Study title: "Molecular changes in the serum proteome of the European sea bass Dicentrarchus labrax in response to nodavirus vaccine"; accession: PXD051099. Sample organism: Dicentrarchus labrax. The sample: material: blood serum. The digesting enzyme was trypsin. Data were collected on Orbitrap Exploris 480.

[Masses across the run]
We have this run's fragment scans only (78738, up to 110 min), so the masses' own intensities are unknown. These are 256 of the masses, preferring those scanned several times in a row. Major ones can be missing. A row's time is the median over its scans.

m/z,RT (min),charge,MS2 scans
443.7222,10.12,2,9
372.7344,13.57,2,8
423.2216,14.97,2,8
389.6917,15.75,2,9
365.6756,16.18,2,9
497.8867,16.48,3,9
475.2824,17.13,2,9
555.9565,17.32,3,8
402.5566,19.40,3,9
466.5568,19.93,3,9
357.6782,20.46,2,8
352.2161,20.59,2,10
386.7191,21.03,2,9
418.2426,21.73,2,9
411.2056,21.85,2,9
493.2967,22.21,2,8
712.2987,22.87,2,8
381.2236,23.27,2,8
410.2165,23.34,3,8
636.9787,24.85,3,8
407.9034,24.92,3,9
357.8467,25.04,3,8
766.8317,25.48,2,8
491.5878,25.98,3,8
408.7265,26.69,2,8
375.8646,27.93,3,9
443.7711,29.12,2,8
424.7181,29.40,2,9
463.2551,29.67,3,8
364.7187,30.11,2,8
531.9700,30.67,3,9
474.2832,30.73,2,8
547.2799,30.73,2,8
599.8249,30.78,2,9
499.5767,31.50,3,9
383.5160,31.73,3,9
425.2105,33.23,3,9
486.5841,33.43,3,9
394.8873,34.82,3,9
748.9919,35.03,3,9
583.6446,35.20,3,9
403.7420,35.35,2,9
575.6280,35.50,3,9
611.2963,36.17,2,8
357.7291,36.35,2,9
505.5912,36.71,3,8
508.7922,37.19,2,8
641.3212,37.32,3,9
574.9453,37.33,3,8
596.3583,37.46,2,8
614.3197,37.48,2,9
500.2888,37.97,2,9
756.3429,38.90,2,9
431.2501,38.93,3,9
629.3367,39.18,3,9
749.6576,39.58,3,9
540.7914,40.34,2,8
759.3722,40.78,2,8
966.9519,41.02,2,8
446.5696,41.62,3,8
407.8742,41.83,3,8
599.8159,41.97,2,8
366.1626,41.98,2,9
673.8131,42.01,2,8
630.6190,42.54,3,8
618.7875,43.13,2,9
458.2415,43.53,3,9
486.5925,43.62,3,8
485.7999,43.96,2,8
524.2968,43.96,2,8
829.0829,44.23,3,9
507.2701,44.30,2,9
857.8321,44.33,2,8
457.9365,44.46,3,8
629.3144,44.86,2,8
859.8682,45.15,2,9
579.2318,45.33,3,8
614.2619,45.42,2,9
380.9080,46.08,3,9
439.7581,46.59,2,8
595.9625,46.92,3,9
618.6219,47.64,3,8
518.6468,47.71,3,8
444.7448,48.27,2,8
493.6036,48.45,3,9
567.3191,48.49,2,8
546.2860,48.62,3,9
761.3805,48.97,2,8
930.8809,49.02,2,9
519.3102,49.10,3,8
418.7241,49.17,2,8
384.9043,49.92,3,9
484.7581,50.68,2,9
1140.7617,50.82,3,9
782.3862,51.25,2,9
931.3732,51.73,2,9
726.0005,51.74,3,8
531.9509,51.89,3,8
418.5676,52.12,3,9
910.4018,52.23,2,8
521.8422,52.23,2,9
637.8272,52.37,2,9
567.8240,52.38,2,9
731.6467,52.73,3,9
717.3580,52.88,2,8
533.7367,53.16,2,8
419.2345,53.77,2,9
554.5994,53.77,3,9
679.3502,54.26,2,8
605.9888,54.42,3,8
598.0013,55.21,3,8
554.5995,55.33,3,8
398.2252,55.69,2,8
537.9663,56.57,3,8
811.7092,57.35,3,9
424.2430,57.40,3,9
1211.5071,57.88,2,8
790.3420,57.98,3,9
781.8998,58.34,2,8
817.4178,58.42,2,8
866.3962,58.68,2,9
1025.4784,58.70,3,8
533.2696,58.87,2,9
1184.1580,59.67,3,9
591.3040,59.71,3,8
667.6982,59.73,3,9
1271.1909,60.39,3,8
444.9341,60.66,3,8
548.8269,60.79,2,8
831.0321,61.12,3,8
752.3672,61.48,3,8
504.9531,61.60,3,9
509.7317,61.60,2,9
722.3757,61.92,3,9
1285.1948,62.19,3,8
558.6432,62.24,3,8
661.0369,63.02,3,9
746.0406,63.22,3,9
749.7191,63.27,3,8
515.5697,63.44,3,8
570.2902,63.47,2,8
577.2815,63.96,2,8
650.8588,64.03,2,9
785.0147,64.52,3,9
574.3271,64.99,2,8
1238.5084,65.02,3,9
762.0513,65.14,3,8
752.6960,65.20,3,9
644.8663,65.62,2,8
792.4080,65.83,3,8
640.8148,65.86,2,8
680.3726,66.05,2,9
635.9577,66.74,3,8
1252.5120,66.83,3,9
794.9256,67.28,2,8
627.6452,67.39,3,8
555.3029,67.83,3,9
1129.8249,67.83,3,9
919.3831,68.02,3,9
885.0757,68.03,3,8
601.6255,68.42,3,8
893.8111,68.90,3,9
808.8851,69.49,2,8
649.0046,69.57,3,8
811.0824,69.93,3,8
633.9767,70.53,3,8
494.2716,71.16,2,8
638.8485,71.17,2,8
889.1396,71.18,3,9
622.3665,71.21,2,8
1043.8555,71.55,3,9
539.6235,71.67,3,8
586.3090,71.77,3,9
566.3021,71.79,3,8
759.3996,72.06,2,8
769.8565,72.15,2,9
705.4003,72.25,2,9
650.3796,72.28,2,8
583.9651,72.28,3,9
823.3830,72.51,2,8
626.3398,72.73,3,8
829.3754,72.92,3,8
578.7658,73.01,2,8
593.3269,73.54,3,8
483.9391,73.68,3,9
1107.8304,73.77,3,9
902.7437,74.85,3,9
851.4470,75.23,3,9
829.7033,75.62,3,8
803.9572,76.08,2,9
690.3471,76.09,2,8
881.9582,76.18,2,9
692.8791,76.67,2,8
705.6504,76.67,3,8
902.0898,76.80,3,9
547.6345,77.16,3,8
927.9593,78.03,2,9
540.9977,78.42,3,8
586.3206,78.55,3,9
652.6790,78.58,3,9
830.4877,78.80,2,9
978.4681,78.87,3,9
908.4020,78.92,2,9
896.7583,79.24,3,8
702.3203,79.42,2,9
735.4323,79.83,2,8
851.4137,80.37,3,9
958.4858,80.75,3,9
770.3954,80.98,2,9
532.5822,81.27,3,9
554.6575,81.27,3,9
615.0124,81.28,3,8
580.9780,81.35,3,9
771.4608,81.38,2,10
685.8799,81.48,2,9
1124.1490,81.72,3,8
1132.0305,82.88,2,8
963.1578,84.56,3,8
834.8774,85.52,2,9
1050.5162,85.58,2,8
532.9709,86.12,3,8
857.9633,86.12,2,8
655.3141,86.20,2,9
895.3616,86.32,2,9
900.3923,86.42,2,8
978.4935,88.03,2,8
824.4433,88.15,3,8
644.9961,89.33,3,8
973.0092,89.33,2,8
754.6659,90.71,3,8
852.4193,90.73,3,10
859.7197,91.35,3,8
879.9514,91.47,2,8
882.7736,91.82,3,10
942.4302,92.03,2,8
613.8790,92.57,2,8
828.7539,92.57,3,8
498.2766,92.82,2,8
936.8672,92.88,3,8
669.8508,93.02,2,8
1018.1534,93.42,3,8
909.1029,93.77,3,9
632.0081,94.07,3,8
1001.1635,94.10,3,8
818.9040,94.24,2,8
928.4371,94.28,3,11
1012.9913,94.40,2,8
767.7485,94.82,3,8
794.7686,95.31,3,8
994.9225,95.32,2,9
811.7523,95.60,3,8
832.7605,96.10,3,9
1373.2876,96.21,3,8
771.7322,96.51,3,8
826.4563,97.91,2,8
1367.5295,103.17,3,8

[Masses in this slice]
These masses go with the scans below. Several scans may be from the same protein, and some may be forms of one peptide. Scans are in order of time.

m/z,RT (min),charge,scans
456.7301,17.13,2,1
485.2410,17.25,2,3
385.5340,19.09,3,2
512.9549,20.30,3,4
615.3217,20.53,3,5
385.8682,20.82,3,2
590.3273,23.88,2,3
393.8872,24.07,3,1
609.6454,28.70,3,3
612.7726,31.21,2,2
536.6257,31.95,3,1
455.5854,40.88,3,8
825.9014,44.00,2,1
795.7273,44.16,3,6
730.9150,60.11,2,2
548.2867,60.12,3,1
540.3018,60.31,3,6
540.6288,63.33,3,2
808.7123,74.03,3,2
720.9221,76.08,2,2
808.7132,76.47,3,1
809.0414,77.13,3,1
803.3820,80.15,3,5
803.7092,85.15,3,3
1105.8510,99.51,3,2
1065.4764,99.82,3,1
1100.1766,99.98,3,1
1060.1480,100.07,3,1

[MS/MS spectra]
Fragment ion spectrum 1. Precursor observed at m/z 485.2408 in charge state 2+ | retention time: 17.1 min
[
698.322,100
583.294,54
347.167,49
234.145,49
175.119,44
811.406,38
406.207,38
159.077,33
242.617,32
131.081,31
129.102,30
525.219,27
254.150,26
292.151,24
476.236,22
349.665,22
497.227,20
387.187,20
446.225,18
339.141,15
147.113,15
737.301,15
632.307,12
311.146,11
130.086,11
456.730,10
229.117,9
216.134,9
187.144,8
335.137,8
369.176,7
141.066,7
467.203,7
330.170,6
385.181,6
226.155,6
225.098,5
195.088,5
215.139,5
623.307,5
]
Sequence: GTLDVHGDR [0.99]
Source protein: Hephaestin (cp, A0A8C4EKL5)
Peak annotations: 698.322 (y6), 583.294 (y5), 347.167 (y3), 175.119 (y1), 811.406 (y7), 406.207 (y7++), 159.077 (b2), 242.617 (y4++), 131.081 (a2), 254.150 (b3-H2O), 292.151 (y5++), 476.236 (parent-H2O++), 349.665 (y6++), 387.187 (b4), 456.730 (y8++), 229.117 (int. LD), 187.144 (int. TL-CO), 369.176 (b4-H2O), 141.066 (b2-H2O), 467.203 (y4-NH3), 195.088 (int. HG), 215.139 (int. TL)
Likely co-fragmented peptide: GGSHWPDSK, charge 2, m/z 485.72; its peaks: 147.113 (y1), 234.145 (y2), 339.141 (b4), 446.225 (y4), 525.219 (b5), 632.307 (y5), 737.301 (b7)

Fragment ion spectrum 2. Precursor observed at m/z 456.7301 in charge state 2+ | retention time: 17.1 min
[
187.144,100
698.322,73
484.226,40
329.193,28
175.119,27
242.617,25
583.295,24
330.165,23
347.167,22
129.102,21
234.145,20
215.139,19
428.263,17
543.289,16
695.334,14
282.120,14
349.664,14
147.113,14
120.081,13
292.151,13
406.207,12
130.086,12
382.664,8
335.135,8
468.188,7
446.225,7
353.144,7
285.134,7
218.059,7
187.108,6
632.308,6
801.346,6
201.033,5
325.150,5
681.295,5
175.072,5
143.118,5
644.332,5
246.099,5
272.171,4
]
Compared with scan 1, this peptide measures about 57.02 Da lighter. The peaks in common include scan 1's y1, y3, y4++, y5, y5++, y6, y6++ and y7++. Moved by the same mass: scan 1's b4 to 330.165 (b3 here).
Sequence: TLDVHGDR [0.99]
Source protein: Hephaestin (cp, A0A8C4EKL5)
Peak annotations: 187.144 (a2), 698.322 (y6), 484.226 (y4), 175.119 (y1), 242.617 (y4++), 583.295 (y5), 330.165 (b3), 347.167 (y3), 215.139 (b2), 349.664 (y6++), 292.151 (y5++), 406.207 (y7++), 681.295 (y6-NH3)

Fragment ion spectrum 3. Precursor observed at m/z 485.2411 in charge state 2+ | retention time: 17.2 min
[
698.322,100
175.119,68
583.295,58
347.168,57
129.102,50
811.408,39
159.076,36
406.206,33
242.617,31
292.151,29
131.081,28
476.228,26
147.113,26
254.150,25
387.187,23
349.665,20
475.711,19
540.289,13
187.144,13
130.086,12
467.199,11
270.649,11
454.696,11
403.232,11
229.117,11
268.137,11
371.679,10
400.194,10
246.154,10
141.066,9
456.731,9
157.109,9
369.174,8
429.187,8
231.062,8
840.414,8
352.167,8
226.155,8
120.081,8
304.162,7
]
Same precursor as scan 1 and at about the same time. Recurring here: scan 1's y4++, y5, y5++, y6, y6++, y7, y7++ and y8++.
Sequence: GTLDVHGDR [0.99]
Source protein: Hephaestin (cp, A0A8C4EKL5)
Peak annotations: 698.322 (y6), 175.119 (y1), 583.295 (y5), 347.168 (y3), 811.408 (y7), 159.076 (b2), 406.206 (y7++), 242.617 (y4++), 292.151 (y5++), 131.081 (a2), 254.150 (b3-H2O), 387.187 (b4), 349.665 (y6++), 467.199 (y4-NH3), 229.117 (int. LD), 141.066 (b2-H2O), 456.731 (y8++), 157.109 (y1-H2O), 369.174 (b4-H2O)

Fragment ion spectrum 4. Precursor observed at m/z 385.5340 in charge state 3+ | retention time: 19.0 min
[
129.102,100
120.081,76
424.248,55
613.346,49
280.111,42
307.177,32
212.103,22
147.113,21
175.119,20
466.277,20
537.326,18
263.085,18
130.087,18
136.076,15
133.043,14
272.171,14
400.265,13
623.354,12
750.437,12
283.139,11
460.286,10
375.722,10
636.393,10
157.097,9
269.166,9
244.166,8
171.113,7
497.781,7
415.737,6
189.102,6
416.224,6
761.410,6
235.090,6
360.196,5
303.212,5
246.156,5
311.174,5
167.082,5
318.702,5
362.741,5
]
Sequence: C[Carbamidomethyl]FPNVHKPR [0.99]
Source protein: Hephaestin (cp, A0A8C4EKL5)
Peak annotations: 120.081 (immonium F), 424.248 (y7++), 280.111 (a2), 212.103 (int. PN), 175.119 (y1), 537.326 (y4), 133.043 (a1), 272.171 (y2), 400.265 (y3), 750.437 (y6), 375.722 (y6++), 636.393 (y5), 269.166 (y4++), 497.781 (y8++), 415.737 (y7-NH3++), 311.174 (int. PNV), 318.702 (y5++)

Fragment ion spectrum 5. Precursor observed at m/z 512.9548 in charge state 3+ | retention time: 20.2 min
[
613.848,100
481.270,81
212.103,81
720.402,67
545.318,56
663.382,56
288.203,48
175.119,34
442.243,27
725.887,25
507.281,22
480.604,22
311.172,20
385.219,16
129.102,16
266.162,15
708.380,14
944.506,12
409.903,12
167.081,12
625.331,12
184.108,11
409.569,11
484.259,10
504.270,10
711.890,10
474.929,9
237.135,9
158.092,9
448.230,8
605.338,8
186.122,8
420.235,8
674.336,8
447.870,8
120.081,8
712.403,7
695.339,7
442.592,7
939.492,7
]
Sequence: PNVHKPRPHGELR [0.99]
Source protein: Hephaestin (cp, A0A8C4EKL5)
Peak annotations: 613.848 (y10++), 481.270 (y8++), 212.103 (b2), 720.402 (y12++), 545.318 (y9++), 663.382 (y11++), 288.203 (y2), 175.119 (y1), 507.281 (parent-NH3+++), 480.604 (y12+++), 311.172 (b3), 266.162 (int. HK), 708.380 (y6), 944.506 (y8-NH3), 409.903 (y10+++ 13C), 625.331 (b11++), 184.108 (a2), 409.569 (y10+++), 711.890 (y12-NH3++), 237.135 (int. VH), 158.092 (y1-NH3), 448.230 (b4), 605.338 (y10-NH3++), 420.235 (a4), 674.336 (int. PRPHGE), 442.592 (y11+++)

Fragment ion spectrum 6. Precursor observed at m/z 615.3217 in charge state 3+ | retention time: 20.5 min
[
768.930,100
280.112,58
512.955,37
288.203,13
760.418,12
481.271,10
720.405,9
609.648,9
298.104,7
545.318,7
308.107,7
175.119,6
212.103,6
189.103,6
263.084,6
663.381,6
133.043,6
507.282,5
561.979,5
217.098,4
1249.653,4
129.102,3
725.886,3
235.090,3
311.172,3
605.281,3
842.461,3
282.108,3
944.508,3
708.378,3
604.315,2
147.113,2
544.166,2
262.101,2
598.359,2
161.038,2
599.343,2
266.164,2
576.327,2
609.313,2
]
Against scan 5, the neutral mass is about 307.10 Da heavier. The peaks in common include that scan's y1, y2, y6, y8++, y9++, y11++ and y12++.
Sequence: C[Carbamidomethyl]FPNVHKPRPHGELR [0.99]
Source protein: Hephaestin (cp, A0A8C4EKL5)
Peak annotations: 768.930 (y13++), 280.112 (a2), 512.955 (y13+++), 288.203 (y2), 760.418 (y13-NH3++), 481.271 (y8++), 720.405 (y12++), 609.648 (parent-NH3+++), 545.318 (y9++), 308.107 (b2), 175.119 (y1), 212.103 (int. PN), 663.381 (y11++), 133.043 (a1), 561.979 (y14+++), 311.172 (int. PNV), 842.461 (y14++), 944.508 (y8-NH3), 708.378 (y6), 576.327 (int. PNVHK), 609.313 (parent-H2O+++)

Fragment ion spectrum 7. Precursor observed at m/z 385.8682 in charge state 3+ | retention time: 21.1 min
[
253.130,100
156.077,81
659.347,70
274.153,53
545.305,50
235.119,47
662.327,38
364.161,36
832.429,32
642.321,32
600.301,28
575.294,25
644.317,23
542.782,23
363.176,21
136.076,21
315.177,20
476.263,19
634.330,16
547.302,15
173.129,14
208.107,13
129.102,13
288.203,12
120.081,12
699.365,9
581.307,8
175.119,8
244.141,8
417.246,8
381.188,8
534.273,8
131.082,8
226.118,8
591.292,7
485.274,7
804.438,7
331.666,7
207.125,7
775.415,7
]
Sequence: ASRPYSIQPH [0.99]
Source protein: Hephaestin (cp, A0A8C4EKL5)
Peak annotations: 253.130 (y2), 156.077 (y1), 235.119 (y2-H2O), 662.327 (b6), 364.161 (y3-NH3), 575.294 (b5), 644.317 (b6-H2O), 542.782 (y9++), 363.176 (y3-H2O), 136.076 (immonium Y), 315.177 (b3), 476.263 (y4-H2O), 634.330 (a6), 547.302 (a5), 581.307 (y5), 244.141 (int. SR), 381.188 (y3), 534.273 (y9-NH3++), 131.082 (a2), 226.118 (int. QP), 331.666 (b6++), 775.415 (b7)

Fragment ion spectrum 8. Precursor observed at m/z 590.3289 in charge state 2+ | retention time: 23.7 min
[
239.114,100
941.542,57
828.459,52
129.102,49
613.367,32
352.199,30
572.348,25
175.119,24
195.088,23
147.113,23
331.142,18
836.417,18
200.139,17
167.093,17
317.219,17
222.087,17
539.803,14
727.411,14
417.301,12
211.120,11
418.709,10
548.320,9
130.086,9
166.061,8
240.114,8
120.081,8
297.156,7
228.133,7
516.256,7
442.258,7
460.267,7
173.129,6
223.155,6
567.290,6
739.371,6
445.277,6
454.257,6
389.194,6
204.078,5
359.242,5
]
Sequence: THITNPAQGLK [0.99]
Source protein: Hephaestin (cp, A0A8C4EKL5)
Peak annotations: 239.114 (b2), 941.542 (y9), 828.459 (y8), 129.102 (y1-H2O), 613.367 (y6), 352.199 (b3), 147.113 (y1), 317.219 (y3), 539.803 (y10++), 727.411 (y7), 211.120 (a2), 130.086 (y1-NH3), 297.156 (int. PAQ), 567.290 (b5), 445.277 (y4)

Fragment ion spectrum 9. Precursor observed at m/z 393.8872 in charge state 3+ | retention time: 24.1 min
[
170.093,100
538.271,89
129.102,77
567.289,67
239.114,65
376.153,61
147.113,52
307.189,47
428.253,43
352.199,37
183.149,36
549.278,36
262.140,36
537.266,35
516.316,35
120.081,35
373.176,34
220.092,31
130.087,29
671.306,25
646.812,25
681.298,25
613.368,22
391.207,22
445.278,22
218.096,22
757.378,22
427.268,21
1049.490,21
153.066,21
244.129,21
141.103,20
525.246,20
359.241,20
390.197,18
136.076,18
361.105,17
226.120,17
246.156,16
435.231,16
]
Same neutral mass as scan 8, at another charge and at about the same time. Recurring here: that scan's b2, b3, b5, y1, y4 and y6.
Sequence: THITNPAQGLK [0.99]
Source protein: Hephaestin (cp, A0A8C4EKL5)
Peak annotations: 129.102 (y1-H2O), 567.289 (b5), 239.114 (b2), 147.113 (y1), 307.189 (y6++), 428.253 (y4-NH3), 352.199 (b3), 549.278 (b5-H2O), 516.316 (y5), 130.087 (y1-NH3), 613.368 (y6), 445.278 (y4), 427.268 (y4-H2O), 435.231 (b4-H2O)

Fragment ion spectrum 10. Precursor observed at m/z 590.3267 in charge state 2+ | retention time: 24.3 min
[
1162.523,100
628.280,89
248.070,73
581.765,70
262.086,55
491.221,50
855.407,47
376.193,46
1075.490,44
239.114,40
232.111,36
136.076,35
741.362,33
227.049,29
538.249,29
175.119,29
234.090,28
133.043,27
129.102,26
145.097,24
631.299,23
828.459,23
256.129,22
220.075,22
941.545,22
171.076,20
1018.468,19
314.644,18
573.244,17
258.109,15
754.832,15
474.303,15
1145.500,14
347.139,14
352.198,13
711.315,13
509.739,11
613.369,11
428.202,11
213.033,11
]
The same neutral mass as scan 9, at another charge and at about the same time. Shared peaks include scan 9's b2, b3 and y6.
Sequence: THITNPAQGLK [0.90]
Source protein: Hephaestin (cp, A0A8C4EKL5)
Peak annotations: 239.114 (b2), 129.102 (y1-H2O), 828.459 (y8), 941.545 (y9), 352.198 (b3), 613.369 (y6)
Likely co-fragmented peptide: TC[Carbamidomethyl]SC[Carbamidomethyl]VSGYNLHDNSR, charge 3, m/z 590.58; its peaks: 175.119 (y1), 262.086 (b2), 376.193 (y3), 491.221 (y4), 628.280 (y5), 741.362 (y6), 855.407 (y7), 1018.468 (y8), 1075.490 (y9), 1162.523 (y10)

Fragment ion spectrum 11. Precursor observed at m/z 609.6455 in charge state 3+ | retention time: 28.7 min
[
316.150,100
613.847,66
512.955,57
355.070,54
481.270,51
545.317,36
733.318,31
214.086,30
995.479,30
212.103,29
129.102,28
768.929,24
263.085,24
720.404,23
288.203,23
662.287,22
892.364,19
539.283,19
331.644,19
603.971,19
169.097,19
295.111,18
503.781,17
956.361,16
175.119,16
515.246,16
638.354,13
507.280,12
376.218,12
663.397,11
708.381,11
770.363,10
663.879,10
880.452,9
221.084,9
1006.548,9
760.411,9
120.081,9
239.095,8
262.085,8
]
Compared with scan 6, this peptide measures about 17.03 Da lighter. The peaks in common include that scan's y1, y2, y6, y8++, y9++, y12++, y13++ and y13+++.
Sequence: C[Pyro-carbamidomethyl]FPNVHKPRPHGELR [0.75]
Source protein: Hephaestin (cp, A0A8C4EKL5), if the peptide is right
Peak annotations: 613.847 (y10++), 512.955 (y13+++), 481.270 (y8++), 545.317 (y9++), 768.929 (y13++), 263.085 (a2), 720.404 (y12++), 288.203 (y2), 603.971 (parent-NH3+++), 175.119 (y1), 708.381 (y6), 770.363 (b13++), 760.411 (y13-NH3++), 120.081 (immonium F)

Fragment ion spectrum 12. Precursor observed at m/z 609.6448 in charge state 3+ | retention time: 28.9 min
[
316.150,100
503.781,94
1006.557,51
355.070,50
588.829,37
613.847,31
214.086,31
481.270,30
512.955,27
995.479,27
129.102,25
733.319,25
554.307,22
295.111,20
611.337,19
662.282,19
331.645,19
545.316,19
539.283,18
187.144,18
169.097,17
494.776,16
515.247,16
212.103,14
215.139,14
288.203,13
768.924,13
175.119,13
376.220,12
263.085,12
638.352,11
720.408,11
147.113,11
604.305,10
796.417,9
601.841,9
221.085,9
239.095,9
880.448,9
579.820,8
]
Relative to scan 6, the neutral mass is about 17.03 Da lighter. Recurring here: that scan's y1, y2, y8++, y9++, y12++, y13++ and y13+++.
Sequence: C[Pyro-carbamidomethyl]FPNVHKPRPHGELR [0.75]
Source protein: Hephaestin (cp, A0A8C4EKL5), if the peptide is right
Peak annotations: 613.847 (y10++), 481.270 (y8++), 512.955 (y13+++), 545.316 (y9++), 288.203 (y2), 768.924 (y13++), 175.119 (y1), 263.085 (a2), 720.408 (y12++)

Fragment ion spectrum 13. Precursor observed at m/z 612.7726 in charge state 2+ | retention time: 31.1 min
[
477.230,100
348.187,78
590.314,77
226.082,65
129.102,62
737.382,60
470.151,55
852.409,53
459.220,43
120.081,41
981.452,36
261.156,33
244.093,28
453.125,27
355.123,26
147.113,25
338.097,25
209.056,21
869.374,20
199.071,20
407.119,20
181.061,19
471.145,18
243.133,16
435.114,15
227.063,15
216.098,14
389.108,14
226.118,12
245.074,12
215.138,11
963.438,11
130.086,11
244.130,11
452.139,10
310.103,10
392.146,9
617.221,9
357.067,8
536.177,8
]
Sequence: ENEDFIESNK [0.99]
Source protein: Hephaestin (cp, A0A8C4EKL5)
Peak annotations: 477.230 (y4), 348.187 (y3), 590.314 (y5), 226.082 (b2-H2O), 129.102 (y1-H2O), 737.382 (y6), 470.151 (b4-H2O), 852.409 (y7), 459.220 (y4-H2O), 120.081 (immonium F), 981.452 (y8), 261.156 (y2), 244.093 (b2), 355.123 (b3-H2O), 147.113 (y1), 243.133 (int. IE), 227.063 (b2-NH3), 216.098 (a2), 245.074 (int. ED), 215.138 (int. IE-CO), 963.438 (y8-H2O), 130.086 (y1-NH3), 244.130 (y2-NH3), 392.146 (int. EDF), 617.221 (b5-H2O)

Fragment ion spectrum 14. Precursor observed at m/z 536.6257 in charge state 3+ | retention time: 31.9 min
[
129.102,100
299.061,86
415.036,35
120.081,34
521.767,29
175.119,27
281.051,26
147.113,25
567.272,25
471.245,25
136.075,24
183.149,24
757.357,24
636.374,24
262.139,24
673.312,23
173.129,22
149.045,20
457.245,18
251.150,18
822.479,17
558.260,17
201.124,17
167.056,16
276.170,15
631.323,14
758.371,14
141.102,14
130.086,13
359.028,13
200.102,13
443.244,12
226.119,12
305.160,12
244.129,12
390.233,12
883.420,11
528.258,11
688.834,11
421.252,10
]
Sequence: AQEKDTISVVFKN[Deamidated]K [0.99]
Source protein: Hephaestin (cp, A0A8C4EKL5)
Peak annotations: 129.102 (y1-H2O), 120.081 (immonium F), 147.113 (y1), 636.374 (y5), 262.139 (y2), 673.312 (b6), 457.245 (b4), 822.479 (y7), 130.086 (y1-NH3), 200.102 (b2), 244.129 (y2-H2O), 390.233 (y3)

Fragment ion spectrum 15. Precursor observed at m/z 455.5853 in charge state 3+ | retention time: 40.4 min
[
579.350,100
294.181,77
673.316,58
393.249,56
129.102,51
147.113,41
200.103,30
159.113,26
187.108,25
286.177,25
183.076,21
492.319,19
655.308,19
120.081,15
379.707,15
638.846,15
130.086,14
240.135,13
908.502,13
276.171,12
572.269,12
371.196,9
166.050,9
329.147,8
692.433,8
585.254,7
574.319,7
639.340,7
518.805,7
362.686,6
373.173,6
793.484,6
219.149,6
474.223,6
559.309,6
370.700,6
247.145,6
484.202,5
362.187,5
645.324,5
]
Compared with scan 14, this peptide measures about 243.12 Da lighter. The peaks in common include that scan's b2, b6 and y1. Shifted by that mass: scan 14's y5 to 393.249 (y3 here), y7 to 579.350 (y5 here).
Sequence: AQEKDTISVVFK [0.99]
Source protein: Hephaestin (cp, A0A8C4EKL5)
Peak annotations: 579.350 (y5), 294.181 (y2), 673.316 (b6), 393.249 (y3), 129.102 (y1-H2O), 147.113 (y1), 200.103 (b2), 159.113 (int. SV-CO), 187.108 (int. SV), 286.177 (int. SVV), 183.076 (b2-NH3), 492.319 (y4), 655.308 (b6-H2O), 120.081 (immonium F), 638.846 (y11-NH3++), 130.086 (y1-NH3), 908.502 (y8), 276.171 (y2-H2O), 572.269 (b5), 329.147 (b3), 692.433 (y6), 574.319 (y10-H2O++), 518.805 (y9++), 373.173 (int. EKD), 793.484 (y7), 219.149 (int. VF-CO), 474.223 (int. EKDT), 247.145 (int. VF), 645.324 (a6)

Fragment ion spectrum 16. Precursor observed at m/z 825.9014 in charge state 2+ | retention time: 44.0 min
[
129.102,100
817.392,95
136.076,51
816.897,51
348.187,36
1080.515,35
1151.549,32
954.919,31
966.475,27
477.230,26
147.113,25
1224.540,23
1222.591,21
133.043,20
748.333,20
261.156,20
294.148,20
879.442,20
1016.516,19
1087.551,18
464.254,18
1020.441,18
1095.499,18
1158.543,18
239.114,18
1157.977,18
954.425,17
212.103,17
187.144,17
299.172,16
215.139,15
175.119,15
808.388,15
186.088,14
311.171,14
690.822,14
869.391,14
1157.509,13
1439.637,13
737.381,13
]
Relative to scan 13, the neutral mass is about 426.26 Da heavier. Recurring here: that scan's y1, y2, y3, y4 and y6.
Sequence: QGLKENEDFIESNK [0.99]
Source protein: Hephaestin (cp, A0A8C4EKL5)
Peak annotations: 129.102 (y1-H2O), 817.392 (parent-NH3++), 816.897 (parent-H2O++), 348.187 (y3), 477.230 (y4), 147.113 (y1), 1224.540 (y10), 261.156 (y2), 1095.499 (y9), 299.172 (b3), 186.088 (b2), 737.381 (y6)

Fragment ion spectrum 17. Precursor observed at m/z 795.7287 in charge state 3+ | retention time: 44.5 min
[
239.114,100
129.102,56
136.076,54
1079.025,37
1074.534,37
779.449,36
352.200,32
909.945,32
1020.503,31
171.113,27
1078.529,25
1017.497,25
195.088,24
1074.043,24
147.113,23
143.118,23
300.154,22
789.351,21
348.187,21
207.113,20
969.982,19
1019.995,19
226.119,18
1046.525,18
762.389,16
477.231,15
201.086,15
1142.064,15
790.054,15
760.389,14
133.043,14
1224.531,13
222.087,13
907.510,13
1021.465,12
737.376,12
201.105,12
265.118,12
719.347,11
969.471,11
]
Relative to scan 16, the neutral mass is about 734.38 Da heavier. The peaks in common include that scan's y1, y3, y4, y6 and y10.
Sequence: THITNPAQGLKENEDFIESNK [0.90]
Source protein: Hephaestin (cp, A0A8C4EKL5)
Peak annotations: 239.114 (b2), 129.102 (y1-H2O), 352.200 (b3), 909.945 (y16++), 1017.497 (y18++), 1074.043 (y19++), 147.113 (y1), 348.187 (y3), 477.231 (y4), 790.054 (parent-NH3+++), 1224.531 (y10), 737.376 (y6)

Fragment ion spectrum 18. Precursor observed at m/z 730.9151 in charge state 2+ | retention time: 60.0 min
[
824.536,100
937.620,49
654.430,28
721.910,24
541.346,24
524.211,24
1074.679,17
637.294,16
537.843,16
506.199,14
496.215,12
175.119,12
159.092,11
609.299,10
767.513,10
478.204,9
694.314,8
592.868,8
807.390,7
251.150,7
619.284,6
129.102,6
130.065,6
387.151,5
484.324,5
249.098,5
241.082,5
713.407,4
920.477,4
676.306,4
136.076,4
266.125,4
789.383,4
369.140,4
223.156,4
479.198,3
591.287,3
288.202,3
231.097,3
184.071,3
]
Sequence: EEQHLGILGPVLR [0.99]
Source protein: Hephaestin (cp, A0A8C4EKL5)
Peak annotations: 824.536 (y8), 937.620 (y9), 654.430 (y6), 721.910 (parent-H2O++), 541.346 (y5), 524.211 (b4), 1074.679 (y10), 637.294 (b5), 537.843 (y10++), 506.199 (b4-H2O), 496.215 (a4), 175.119 (y1), 609.299 (a5), 767.513 (y7), 694.314 (b6), 251.150 (int. HL), 619.284 (b5-H2O), 387.151 (b3), 484.324 (y4), 241.082 (b2-H2O), 920.477 (b8), 676.306 (b6-H2O), 266.125 (int. QH), 789.383 (b7-H2O), 369.140 (b3-H2O), 223.156 (int. HL-CO), 288.202 (y2), 231.097 (a2)

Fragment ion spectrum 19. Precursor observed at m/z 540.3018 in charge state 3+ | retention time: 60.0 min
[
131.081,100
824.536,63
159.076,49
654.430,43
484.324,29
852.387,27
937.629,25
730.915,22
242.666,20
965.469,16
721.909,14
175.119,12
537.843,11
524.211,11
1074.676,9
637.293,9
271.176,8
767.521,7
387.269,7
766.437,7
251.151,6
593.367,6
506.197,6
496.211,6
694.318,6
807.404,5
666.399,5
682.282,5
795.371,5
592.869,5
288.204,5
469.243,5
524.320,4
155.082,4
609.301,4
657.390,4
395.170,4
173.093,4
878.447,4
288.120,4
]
Against scan 18, this peptide measures about 158.07 Da heavier. Shared peaks include scan 18's y2, y4, y6, y7, y8, y9, y10 and y10++. Moved by the same mass: scan 18's b4 to 682.282 (b6 here), b5 to 795.371 (b7 here), b6 to 852.387 (b8 here).
Sequence: SAEEQHLGILGPVLR [0.99]
Source protein: Hephaestin (cp, A0A8C4EKL5)
Peak annotations: 131.081 (a2), 824.536 (y8), 159.076 (b2), 654.430 (y6), 484.324 (y4), 852.387 (b8), 937.629 (y9), 730.915 (y13++), 242.666 (y4++), 965.469 (b9), 721.909 (y13-H2O++), 175.119 (y1), 537.843 (y10++), 524.211 (int. EEQH), 1074.676 (y10), 271.176 (y5++), 767.521 (y7), 387.269 (y3), 766.437 (y14++), 251.151 (int. HL), 666.399 (y12++), 682.282 (b6), 795.371 (b7), 288.204 (y2), 524.320 (y5-NH3), 155.082 (int. GP), 657.390 (y12-H2O++), 395.170 (int. EQH), 288.120 (b3)

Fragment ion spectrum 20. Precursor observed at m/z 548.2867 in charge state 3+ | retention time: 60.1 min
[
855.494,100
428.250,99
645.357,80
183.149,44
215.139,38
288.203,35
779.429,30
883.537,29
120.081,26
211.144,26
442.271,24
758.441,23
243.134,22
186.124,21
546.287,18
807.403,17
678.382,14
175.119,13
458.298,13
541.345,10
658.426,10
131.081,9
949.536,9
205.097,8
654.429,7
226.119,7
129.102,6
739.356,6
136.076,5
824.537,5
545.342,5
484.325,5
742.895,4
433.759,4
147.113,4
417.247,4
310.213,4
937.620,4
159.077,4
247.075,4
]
Sequence: SAEEQHLGILGPVLR + an aluminium ion in place of three protons (+23.958 Da) (site open) [0.40]
Source protein: Hephaestin (cp, A0A8C4EKL5), if the peptide is right
Peak annotations: 288.203 (y2), 175.119 (y1), 541.345 (y5), 131.081 (a2), 654.429 (y6), 824.537 (y8), 484.325 (y4), 742.895 (y13++), 937.620 (y9), 159.077 (b2)

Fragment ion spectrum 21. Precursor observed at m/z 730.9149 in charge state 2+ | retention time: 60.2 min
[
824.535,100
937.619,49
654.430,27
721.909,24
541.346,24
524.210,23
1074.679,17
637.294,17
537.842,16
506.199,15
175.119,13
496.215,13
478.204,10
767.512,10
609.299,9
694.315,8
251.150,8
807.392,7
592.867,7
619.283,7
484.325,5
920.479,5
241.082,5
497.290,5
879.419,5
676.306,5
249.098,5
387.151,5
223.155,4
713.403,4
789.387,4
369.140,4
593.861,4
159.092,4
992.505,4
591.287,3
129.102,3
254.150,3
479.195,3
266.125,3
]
Same precursor as scan 18 and at about the same time. Recurring here: scan 18's y4, y5, y6, y7, y8, y9, y10 and y10++.
Sequence: EEQHLGILGPVLR [0.99]
Source protein: Hephaestin (cp, A0A8C4EKL5)
Peak annotations: 824.535 (y8), 937.619 (y9), 654.430 (y6), 721.909 (parent-H2O++), 541.346 (y5), 524.210 (b4), 1074.679 (y10), 637.294 (b5), 537.842 (y10++), 506.199 (b4-H2O), 175.119 (y1), 496.215 (a4), 767.512 (y7), 609.299 (a5), 694.315 (b6), 251.150 (int. HL), 807.392 (b7), 619.283 (b5-H2O), 484.325 (y4), 920.479 (b8), 241.082 (b2-H2O), 676.306 (b6-H2O), 387.151 (b3), 223.155 (int. HL-CO), 789.387 (b7-H2O), 369.140 (b3-H2O), 254.150 (int. GPV), 266.125 (int. QH)

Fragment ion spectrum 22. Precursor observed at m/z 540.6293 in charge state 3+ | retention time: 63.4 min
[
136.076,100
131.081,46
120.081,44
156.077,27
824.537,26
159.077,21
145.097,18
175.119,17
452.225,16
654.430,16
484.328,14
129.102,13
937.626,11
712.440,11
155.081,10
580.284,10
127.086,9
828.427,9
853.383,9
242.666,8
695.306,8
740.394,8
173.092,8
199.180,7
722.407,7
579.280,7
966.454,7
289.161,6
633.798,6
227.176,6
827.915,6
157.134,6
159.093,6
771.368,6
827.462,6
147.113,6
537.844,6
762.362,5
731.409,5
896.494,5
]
Relative to scan 19, this peptide measures about 0.98 Da heavier. The peaks in common include that scan's b2, y1, y4, y4++, y6, y8, y9 and y10++. Moved by the same mass, divided by the ion's charge: scan 19's b9 to 966.454, y13++ to 731.409.
Sequence: SAEEQ[Deamidated]HLGILGPVLR [0.95]
Source protein: Hephaestin (cp, A0A8C4EKL5)
Peak annotations: 131.081 (a2), 824.537 (y8), 159.077 (b2), 175.119 (y1), 654.430 (y6), 484.328 (y4), 937.626 (y9), 242.666 (y4++), 722.407 (y13-H2O++), 966.454 (b9), 537.844 (y10++), 731.409 (y13++)

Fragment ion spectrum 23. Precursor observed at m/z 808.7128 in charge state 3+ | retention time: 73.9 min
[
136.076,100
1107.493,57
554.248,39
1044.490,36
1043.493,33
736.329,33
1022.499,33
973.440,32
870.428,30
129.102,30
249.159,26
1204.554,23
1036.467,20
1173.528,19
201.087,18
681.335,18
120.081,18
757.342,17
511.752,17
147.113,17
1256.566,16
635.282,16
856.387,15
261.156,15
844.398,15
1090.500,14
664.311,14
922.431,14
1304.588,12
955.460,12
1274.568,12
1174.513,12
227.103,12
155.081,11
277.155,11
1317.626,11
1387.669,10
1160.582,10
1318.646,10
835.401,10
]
Sequence: MHGINGFLYGNLPGLSM[Oxidation]C[Carbamidomethyl]QGNK [0.90]
Source protein: Hephaestin (cp, A0A8C4EKL5)
Peak annotations: 136.076 (immonium Y), 1107.493 (y10), 554.248 (y10++), 1044.490 (y10-CH4SO 13C), 1043.493 (y10-CH4SO), 870.428 (b8), 129.102 (y1-H2O), 1204.554 (b11), 120.081 (immonium F), 757.342 (b7), 147.113 (y1), 261.156 (y2), 1090.500 (b10), 1317.626 (b12)
Likely co-fragmented peptide: RFVYDYEAETLNSVTGAMDNK, charge 3, m/z 808.38; its peaks: 635.282 (y6), 681.335 (b5), 736.329 (y7), 835.401 (y8), 844.398 (b6), 922.431 (y9), 973.440 (b7), 1036.467 (y10), 1274.568 (b10)

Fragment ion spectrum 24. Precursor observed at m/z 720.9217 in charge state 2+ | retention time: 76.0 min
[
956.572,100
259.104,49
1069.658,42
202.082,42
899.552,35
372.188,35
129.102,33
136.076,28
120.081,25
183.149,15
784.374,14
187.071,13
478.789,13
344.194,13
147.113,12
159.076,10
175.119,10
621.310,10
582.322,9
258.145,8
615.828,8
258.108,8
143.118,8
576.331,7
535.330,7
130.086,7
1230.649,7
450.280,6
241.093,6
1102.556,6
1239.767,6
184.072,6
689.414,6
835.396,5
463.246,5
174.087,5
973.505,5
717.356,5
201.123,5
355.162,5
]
Sequence: NSGLIGPLIIC[Carbamidomethyl]KR [0.99]
Source protein: Hephaestin (cp, A0A8C4EKL5)
Peak annotations: 956.572 (y8), 259.104 (b3), 1069.658 (y9), 202.082 (b2), 899.552 (y7), 372.188 (b4), 478.789 (y8++), 344.194 (a4), 175.119 (y1), 258.145 (int. SGL), 576.331 (y4), 535.330 (y9++), 450.280 (y7++), 241.093 (b3-H2O), 1239.767 (y11), 184.072 (b2-H2O), 689.414 (y5), 463.246 (y3), 174.087 (a2), 355.162 (b4-NH3)

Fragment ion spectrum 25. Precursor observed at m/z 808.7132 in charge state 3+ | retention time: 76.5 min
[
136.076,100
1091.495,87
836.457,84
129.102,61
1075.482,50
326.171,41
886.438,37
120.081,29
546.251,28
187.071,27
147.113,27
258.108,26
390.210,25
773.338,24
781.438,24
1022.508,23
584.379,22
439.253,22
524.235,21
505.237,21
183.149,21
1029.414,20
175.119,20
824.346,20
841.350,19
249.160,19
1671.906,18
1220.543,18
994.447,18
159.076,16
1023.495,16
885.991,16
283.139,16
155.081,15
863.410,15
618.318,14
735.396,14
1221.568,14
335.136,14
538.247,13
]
Sequence: M[Oxidation]HGINGFLYGNLPGLSMC[Carbamidomethyl]QGNK [0.90]
Source protein: Hephaestin (cp, A0A8C4EKL5)
Peak annotations: 136.076 (immonium Y), 1091.495 (y10), 129.102 (y1-H2O), 886.438 (b8), 120.081 (immonium F), 546.251 (y10++), 147.113 (y1), 773.338 (b7), 824.346 (y7), 1220.543 (b11), 994.447 (y9), 335.136 (int. YGN)

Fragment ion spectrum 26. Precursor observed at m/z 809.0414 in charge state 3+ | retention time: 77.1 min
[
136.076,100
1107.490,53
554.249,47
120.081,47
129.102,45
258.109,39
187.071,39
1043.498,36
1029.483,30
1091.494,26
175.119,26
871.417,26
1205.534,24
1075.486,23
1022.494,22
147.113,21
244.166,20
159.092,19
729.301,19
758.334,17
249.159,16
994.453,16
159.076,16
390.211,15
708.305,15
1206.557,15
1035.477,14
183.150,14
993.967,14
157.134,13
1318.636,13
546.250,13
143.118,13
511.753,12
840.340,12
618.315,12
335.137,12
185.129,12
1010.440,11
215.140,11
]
Against scan 23, the neutral mass is about 0.99 Da heavier. Shared peaks include that scan's y1 and y10. Moved by the same mass: that scan's b7 to 758.334, b8 to 871.417, b10 to 1091.494, b11 to 1205.534, b12 to 1318.636.
Sequence: MHGIN[Deamidated]GFLYGNLPGLSM[Oxidation]C[Carbamidomethyl]QGNK [0.70]
Source protein: Hephaestin (cp, A0A8C4EKL5), if the peptide is right
Peak annotations: 136.076 (immonium Y), 1107.490 (y10), 554.249 (b5), 120.081 (immonium F), 129.102 (y1-H2O), 1043.498 (y10-CH4SO), 1091.494 (b10), 871.417 (b8), 1205.534 (b11), 147.113 (y1), 758.334 (b7), 993.967 (y18++), 1318.636 (b12), 546.250 (b10++), 840.340 (y7), 335.137 (int. YGN), 1010.440 (y9)

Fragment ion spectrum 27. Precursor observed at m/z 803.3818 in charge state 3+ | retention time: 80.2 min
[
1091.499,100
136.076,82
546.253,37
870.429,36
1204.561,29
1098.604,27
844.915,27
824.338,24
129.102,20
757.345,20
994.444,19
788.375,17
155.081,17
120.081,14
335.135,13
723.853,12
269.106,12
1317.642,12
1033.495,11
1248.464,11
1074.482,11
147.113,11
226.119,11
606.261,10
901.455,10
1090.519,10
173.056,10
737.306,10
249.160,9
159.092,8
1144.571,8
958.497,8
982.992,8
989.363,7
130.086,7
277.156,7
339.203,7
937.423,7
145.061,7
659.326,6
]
Compared with scan 23, this peptide measures about 15.99 Da lighter. Recurring here: scan 23's b7, b8, b10, b11, b12 and y1. Shifted by that mass, divided by the ion's charge: that scan's y10 to 1091.499, y10++ to 546.253.
Sequence: MHGINGFLYGNLPGLSMC[Carbamidomethyl]QGNK [0.99]
Source protein: Hephaestin (cp, A0A8C4EKL5)
Peak annotations: 1091.499 (y10), 136.076 (immonium Y), 546.253 (y10++), 870.429 (b8), 1204.561 (b11), 824.338 (y7), 129.102 (y1-H2O), 757.345 (b7), 994.444 (y9), 155.081 (int. PG), 120.081 (immonium F), 335.135 (int. YGN), 269.106 (b2), 1317.642 (b12), 1033.495 (b9), 147.113 (y1), 606.261 (y5), 1090.519 (b10), 737.306 (y6), 249.160 (int. LY-CO), 130.086 (y1-NH3), 277.156 (int. LY), 937.423 (y8), 659.326 (b12++)

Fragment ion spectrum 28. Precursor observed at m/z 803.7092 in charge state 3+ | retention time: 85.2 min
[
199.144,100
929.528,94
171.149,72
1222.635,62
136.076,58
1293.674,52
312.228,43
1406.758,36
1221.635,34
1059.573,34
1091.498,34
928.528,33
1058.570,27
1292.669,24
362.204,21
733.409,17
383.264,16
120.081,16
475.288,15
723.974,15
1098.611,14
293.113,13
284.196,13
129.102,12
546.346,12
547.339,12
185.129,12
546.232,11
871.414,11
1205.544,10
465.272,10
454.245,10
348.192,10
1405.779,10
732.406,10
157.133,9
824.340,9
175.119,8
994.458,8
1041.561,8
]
Against scan 27, the neutral mass is about 0.98 Da heavier. Shared peaks include that scan's y7. Moved by the same mass: that scan's b8 to 871.414, b10 to 1091.498, b11 to 1205.544.
Sequence: MHGIN[Deamidated]GFLYGNLPGLSMC[Carbamidomethyl]QGNK [0.50]
Source protein: Hephaestin (cp, A0A8C4EKL5), if the peptide is right
Peak annotations: 136.076 (immonium Y), 1091.498 (b10), 120.081 (immonium F), 129.102 (y1-H2O), 871.414 (b8), 1205.544 (b11), 824.340 (y7)

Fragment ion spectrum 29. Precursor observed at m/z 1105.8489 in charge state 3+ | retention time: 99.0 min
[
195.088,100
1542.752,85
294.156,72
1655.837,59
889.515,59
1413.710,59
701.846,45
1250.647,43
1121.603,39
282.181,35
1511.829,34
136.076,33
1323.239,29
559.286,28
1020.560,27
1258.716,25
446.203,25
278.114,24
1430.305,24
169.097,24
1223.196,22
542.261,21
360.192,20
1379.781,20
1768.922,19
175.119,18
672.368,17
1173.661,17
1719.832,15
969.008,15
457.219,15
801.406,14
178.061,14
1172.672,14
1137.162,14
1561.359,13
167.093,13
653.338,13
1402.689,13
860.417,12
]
Sequence: QYFIAAEEEVWDYAPTPPNDGEADLFVTK [0.60]
Source protein: Hephaestin (cp, A0A8C4EKL5), if the peptide is right
Peak annotations: 701.846 (y13++), 136.076 (immonium Y), 1402.689 (y13)

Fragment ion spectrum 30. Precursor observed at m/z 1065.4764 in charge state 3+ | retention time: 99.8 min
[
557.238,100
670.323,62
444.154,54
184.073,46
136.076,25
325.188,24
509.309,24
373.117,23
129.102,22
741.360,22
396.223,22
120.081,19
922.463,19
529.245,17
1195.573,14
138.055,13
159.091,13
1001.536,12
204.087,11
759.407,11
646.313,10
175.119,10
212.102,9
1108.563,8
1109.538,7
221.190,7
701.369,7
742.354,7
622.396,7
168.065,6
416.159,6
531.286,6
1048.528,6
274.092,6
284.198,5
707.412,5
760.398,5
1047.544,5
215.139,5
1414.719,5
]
Sequence: SGDYM[Oxidation]YALLFMVSDENFSWYLDENIR [0.45] / SGDYMYALLFM[Oxidation]VSDENFSWYLDENIR [0.45]
Source protein: Hephaestin (cp, A0A8C4EKL5)
Peak annotations (best match): 136.076 (immonium Y), 120.081 (immonium F), 922.463 (y7), 1195.573 (y9), 159.091 (immonium W), 759.407 (y6), 646.313 (y5), 175.119 (y1), 1108.563 (y8), 531.286 (y4)

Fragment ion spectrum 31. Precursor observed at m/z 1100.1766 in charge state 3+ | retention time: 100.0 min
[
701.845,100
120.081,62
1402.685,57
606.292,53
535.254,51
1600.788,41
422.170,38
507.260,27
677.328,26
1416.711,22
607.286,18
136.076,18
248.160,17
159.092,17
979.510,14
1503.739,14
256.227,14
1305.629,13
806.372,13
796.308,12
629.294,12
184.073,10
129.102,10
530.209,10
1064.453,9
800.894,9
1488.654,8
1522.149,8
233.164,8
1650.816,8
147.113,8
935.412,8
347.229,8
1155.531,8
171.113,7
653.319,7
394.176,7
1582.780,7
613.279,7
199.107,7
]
Sequence: [Gln->pyro-Glu]-QYFIAAEEEVWDYAPTPPNDGEADLFVTK [0.99]
Source protein: Hephaestin (cp, A0A8C4EKL5)
Peak annotations: 701.845 (y13++), 120.081 (immonium F), 1402.685 (y13), 606.292 (b5), 535.254 (b4), 1600.788 (y15), 422.170 (b3), 507.260 (a4), 677.328 (b6), 136.076 (immonium Y), 248.160 (y2), 159.092 (immonium W), 979.510 (y9), 1503.739 (y14), 1305.629 (y12), 806.372 (b7), 129.102 (y1-H2O), 1064.453 (b9), 800.894 (y15++), 147.113 (y1), 935.412 (b8), 347.229 (y3), 171.113 (int. PT-CO), 653.319 (y12++), 394.176 (a3), 1582.780 (y15-H2O), 199.107 (int. PT)

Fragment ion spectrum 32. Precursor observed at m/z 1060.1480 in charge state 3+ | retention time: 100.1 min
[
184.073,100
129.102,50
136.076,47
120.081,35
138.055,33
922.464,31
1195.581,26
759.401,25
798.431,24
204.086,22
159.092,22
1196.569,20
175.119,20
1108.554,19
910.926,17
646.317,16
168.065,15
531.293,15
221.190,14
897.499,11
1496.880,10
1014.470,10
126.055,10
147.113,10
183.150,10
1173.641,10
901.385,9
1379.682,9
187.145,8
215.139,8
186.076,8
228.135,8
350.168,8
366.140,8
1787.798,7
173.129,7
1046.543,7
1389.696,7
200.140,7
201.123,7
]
Sequence: SGDYMYALLFMVSDENFSWYLDENIR [0.90]
Source protein: Hephaestin (cp, A0A8C4EKL5)
Peak annotations: 136.076 (immonium Y), 120.081 (immonium F), 922.464 (y7), 1195.581 (y9), 759.401 (y6), 159.092 (immonium W), 175.119 (y1), 1108.554 (y8), 646.317 (y5), 531.293 (y4), 1014.470 (b9), 901.385 (b8), 1787.798 (y14)

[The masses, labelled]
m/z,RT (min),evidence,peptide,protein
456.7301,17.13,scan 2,TLDVHGDR,Hephaestin (A0A8C4EKL5)
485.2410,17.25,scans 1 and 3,GTLDVHGDR,Hephaestin (A0A8C4EKL5)
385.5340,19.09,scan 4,C[Carbamidomethyl]FPNVHKPR,Hephaestin (A0A8C4EKL5)
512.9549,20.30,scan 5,PNVHKPRPHGELR,Hephaestin (A0A8C4EKL5)
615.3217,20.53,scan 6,C[Carbamidomethyl]FPNVHKPRPHGELR,Hephaestin (A0A8C4EKL5)
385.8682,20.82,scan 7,ASRPYSIQPH,Hephaestin (A0A8C4EKL5)
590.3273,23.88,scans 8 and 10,THITNPAQGLK,Hephaestin (A0A8C4EKL5)
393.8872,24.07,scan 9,THITNPAQGLK,Hephaestin (A0A8C4EKL5)
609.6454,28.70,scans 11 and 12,C[Pyro-carbamidomethyl]FPNVHKPRPHGELR (uncertain),"Hephaestin (A0A8C4EKL5), if the peptide is right"
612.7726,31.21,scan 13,ENEDFIESNK,Hephaestin (A0A8C4EKL5)
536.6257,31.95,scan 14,AQEKDTISVVFKN[Deamidated]K,Hephaestin (A0A8C4EKL5)
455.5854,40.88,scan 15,AQEKDTISVVFK,Hephaestin (A0A8C4EKL5)
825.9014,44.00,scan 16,QGLKENEDFIESNK,Hephaestin (A0A8C4EKL5)
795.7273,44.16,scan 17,THITNPAQGLKENEDFIESNK,Hephaestin (A0A8C4EKL5)
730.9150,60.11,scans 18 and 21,EEQHLGILGPVLR,Hephaestin (A0A8C4EKL5)
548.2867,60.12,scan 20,"SAEEQHLGILGPVLR, carrying an aluminium ion in place of three protons (+23.958 Da) at an undetermined site (only a guess)","Hephaestin (A0A8C4EKL5), if the peptide is right"
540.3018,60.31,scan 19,SAEEQHLGILGPVLR,Hephaestin (A0A8C4EKL5)
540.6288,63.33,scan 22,SAEEQ[Deamidated]HLGILGPVLR,Hephaestin (A0A8C4EKL5)
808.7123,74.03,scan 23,MHGINGFLYGNLPGLSM[Oxidation]C[Carbamidomethyl]QGNK,Hephaestin (A0A8C4EKL5)
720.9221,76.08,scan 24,NSGLIGPLIIC[Carbamidomethyl]KR,Hephaestin (A0A8C4EKL5)
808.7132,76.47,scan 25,M[Oxidation]HGINGFLYGNLPGLSMC[Carbamidomethyl]QGNK,Hephaestin (A0A8C4EKL5)
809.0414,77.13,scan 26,MHGIN[Deamidated]GFLYGNLPGLSM[Oxidation]C[Carbamidomethyl]QGNK (uncertain),"Hephaestin (A0A8C4EKL5), if the peptide is right"
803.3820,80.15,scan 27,MHGINGFLYGNLPGLSMC[Carbamidomethyl]QGNK,Hephaestin (A0A8C4EKL5)
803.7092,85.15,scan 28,MHGIN[Deamidated]GFLYGNLPGLSMC[Carbamidomethyl]QGNK (uncertain),"Hephaestin (A0A8C4EKL5), if the peptide is right"
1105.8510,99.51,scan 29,QYFIAAEEEVWDYAPTPPNDGEADLFVTK (uncertain),"Hephaestin (A0A8C4EKL5), if the peptide is right"
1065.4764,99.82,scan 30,SGDYM[Oxidation]YALLFMVSDENFSWYLDENIR (site uncertain),Hephaestin (A0A8C4EKL5)
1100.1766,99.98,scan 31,[Gln->pyro-Glu]-QYFIAAEEEVWDYAPTPPNDGEADLFVTK,Hephaestin (A0A8C4EKL5)
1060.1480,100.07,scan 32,SGDYMYALLFMVSDENFSWYLDENIR,Hephaestin (A0A8C4EKL5)

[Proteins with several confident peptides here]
- Scans 1, 2, 3, 4, 5, 6, 7, 8, 9, 10, 13, 14, 15, 16, 17, 18, 19, 21, 22, 23, 24, 25, 27, 30, 31 and 32: 18 peptides of Hephaestin (cp, A0A8C4EKL5). These scans cover residues 194-284, 361-404 and 433-471 of its 1073 residues. Scans 11, 12, 20, 26, 28 and 29 may belong here too.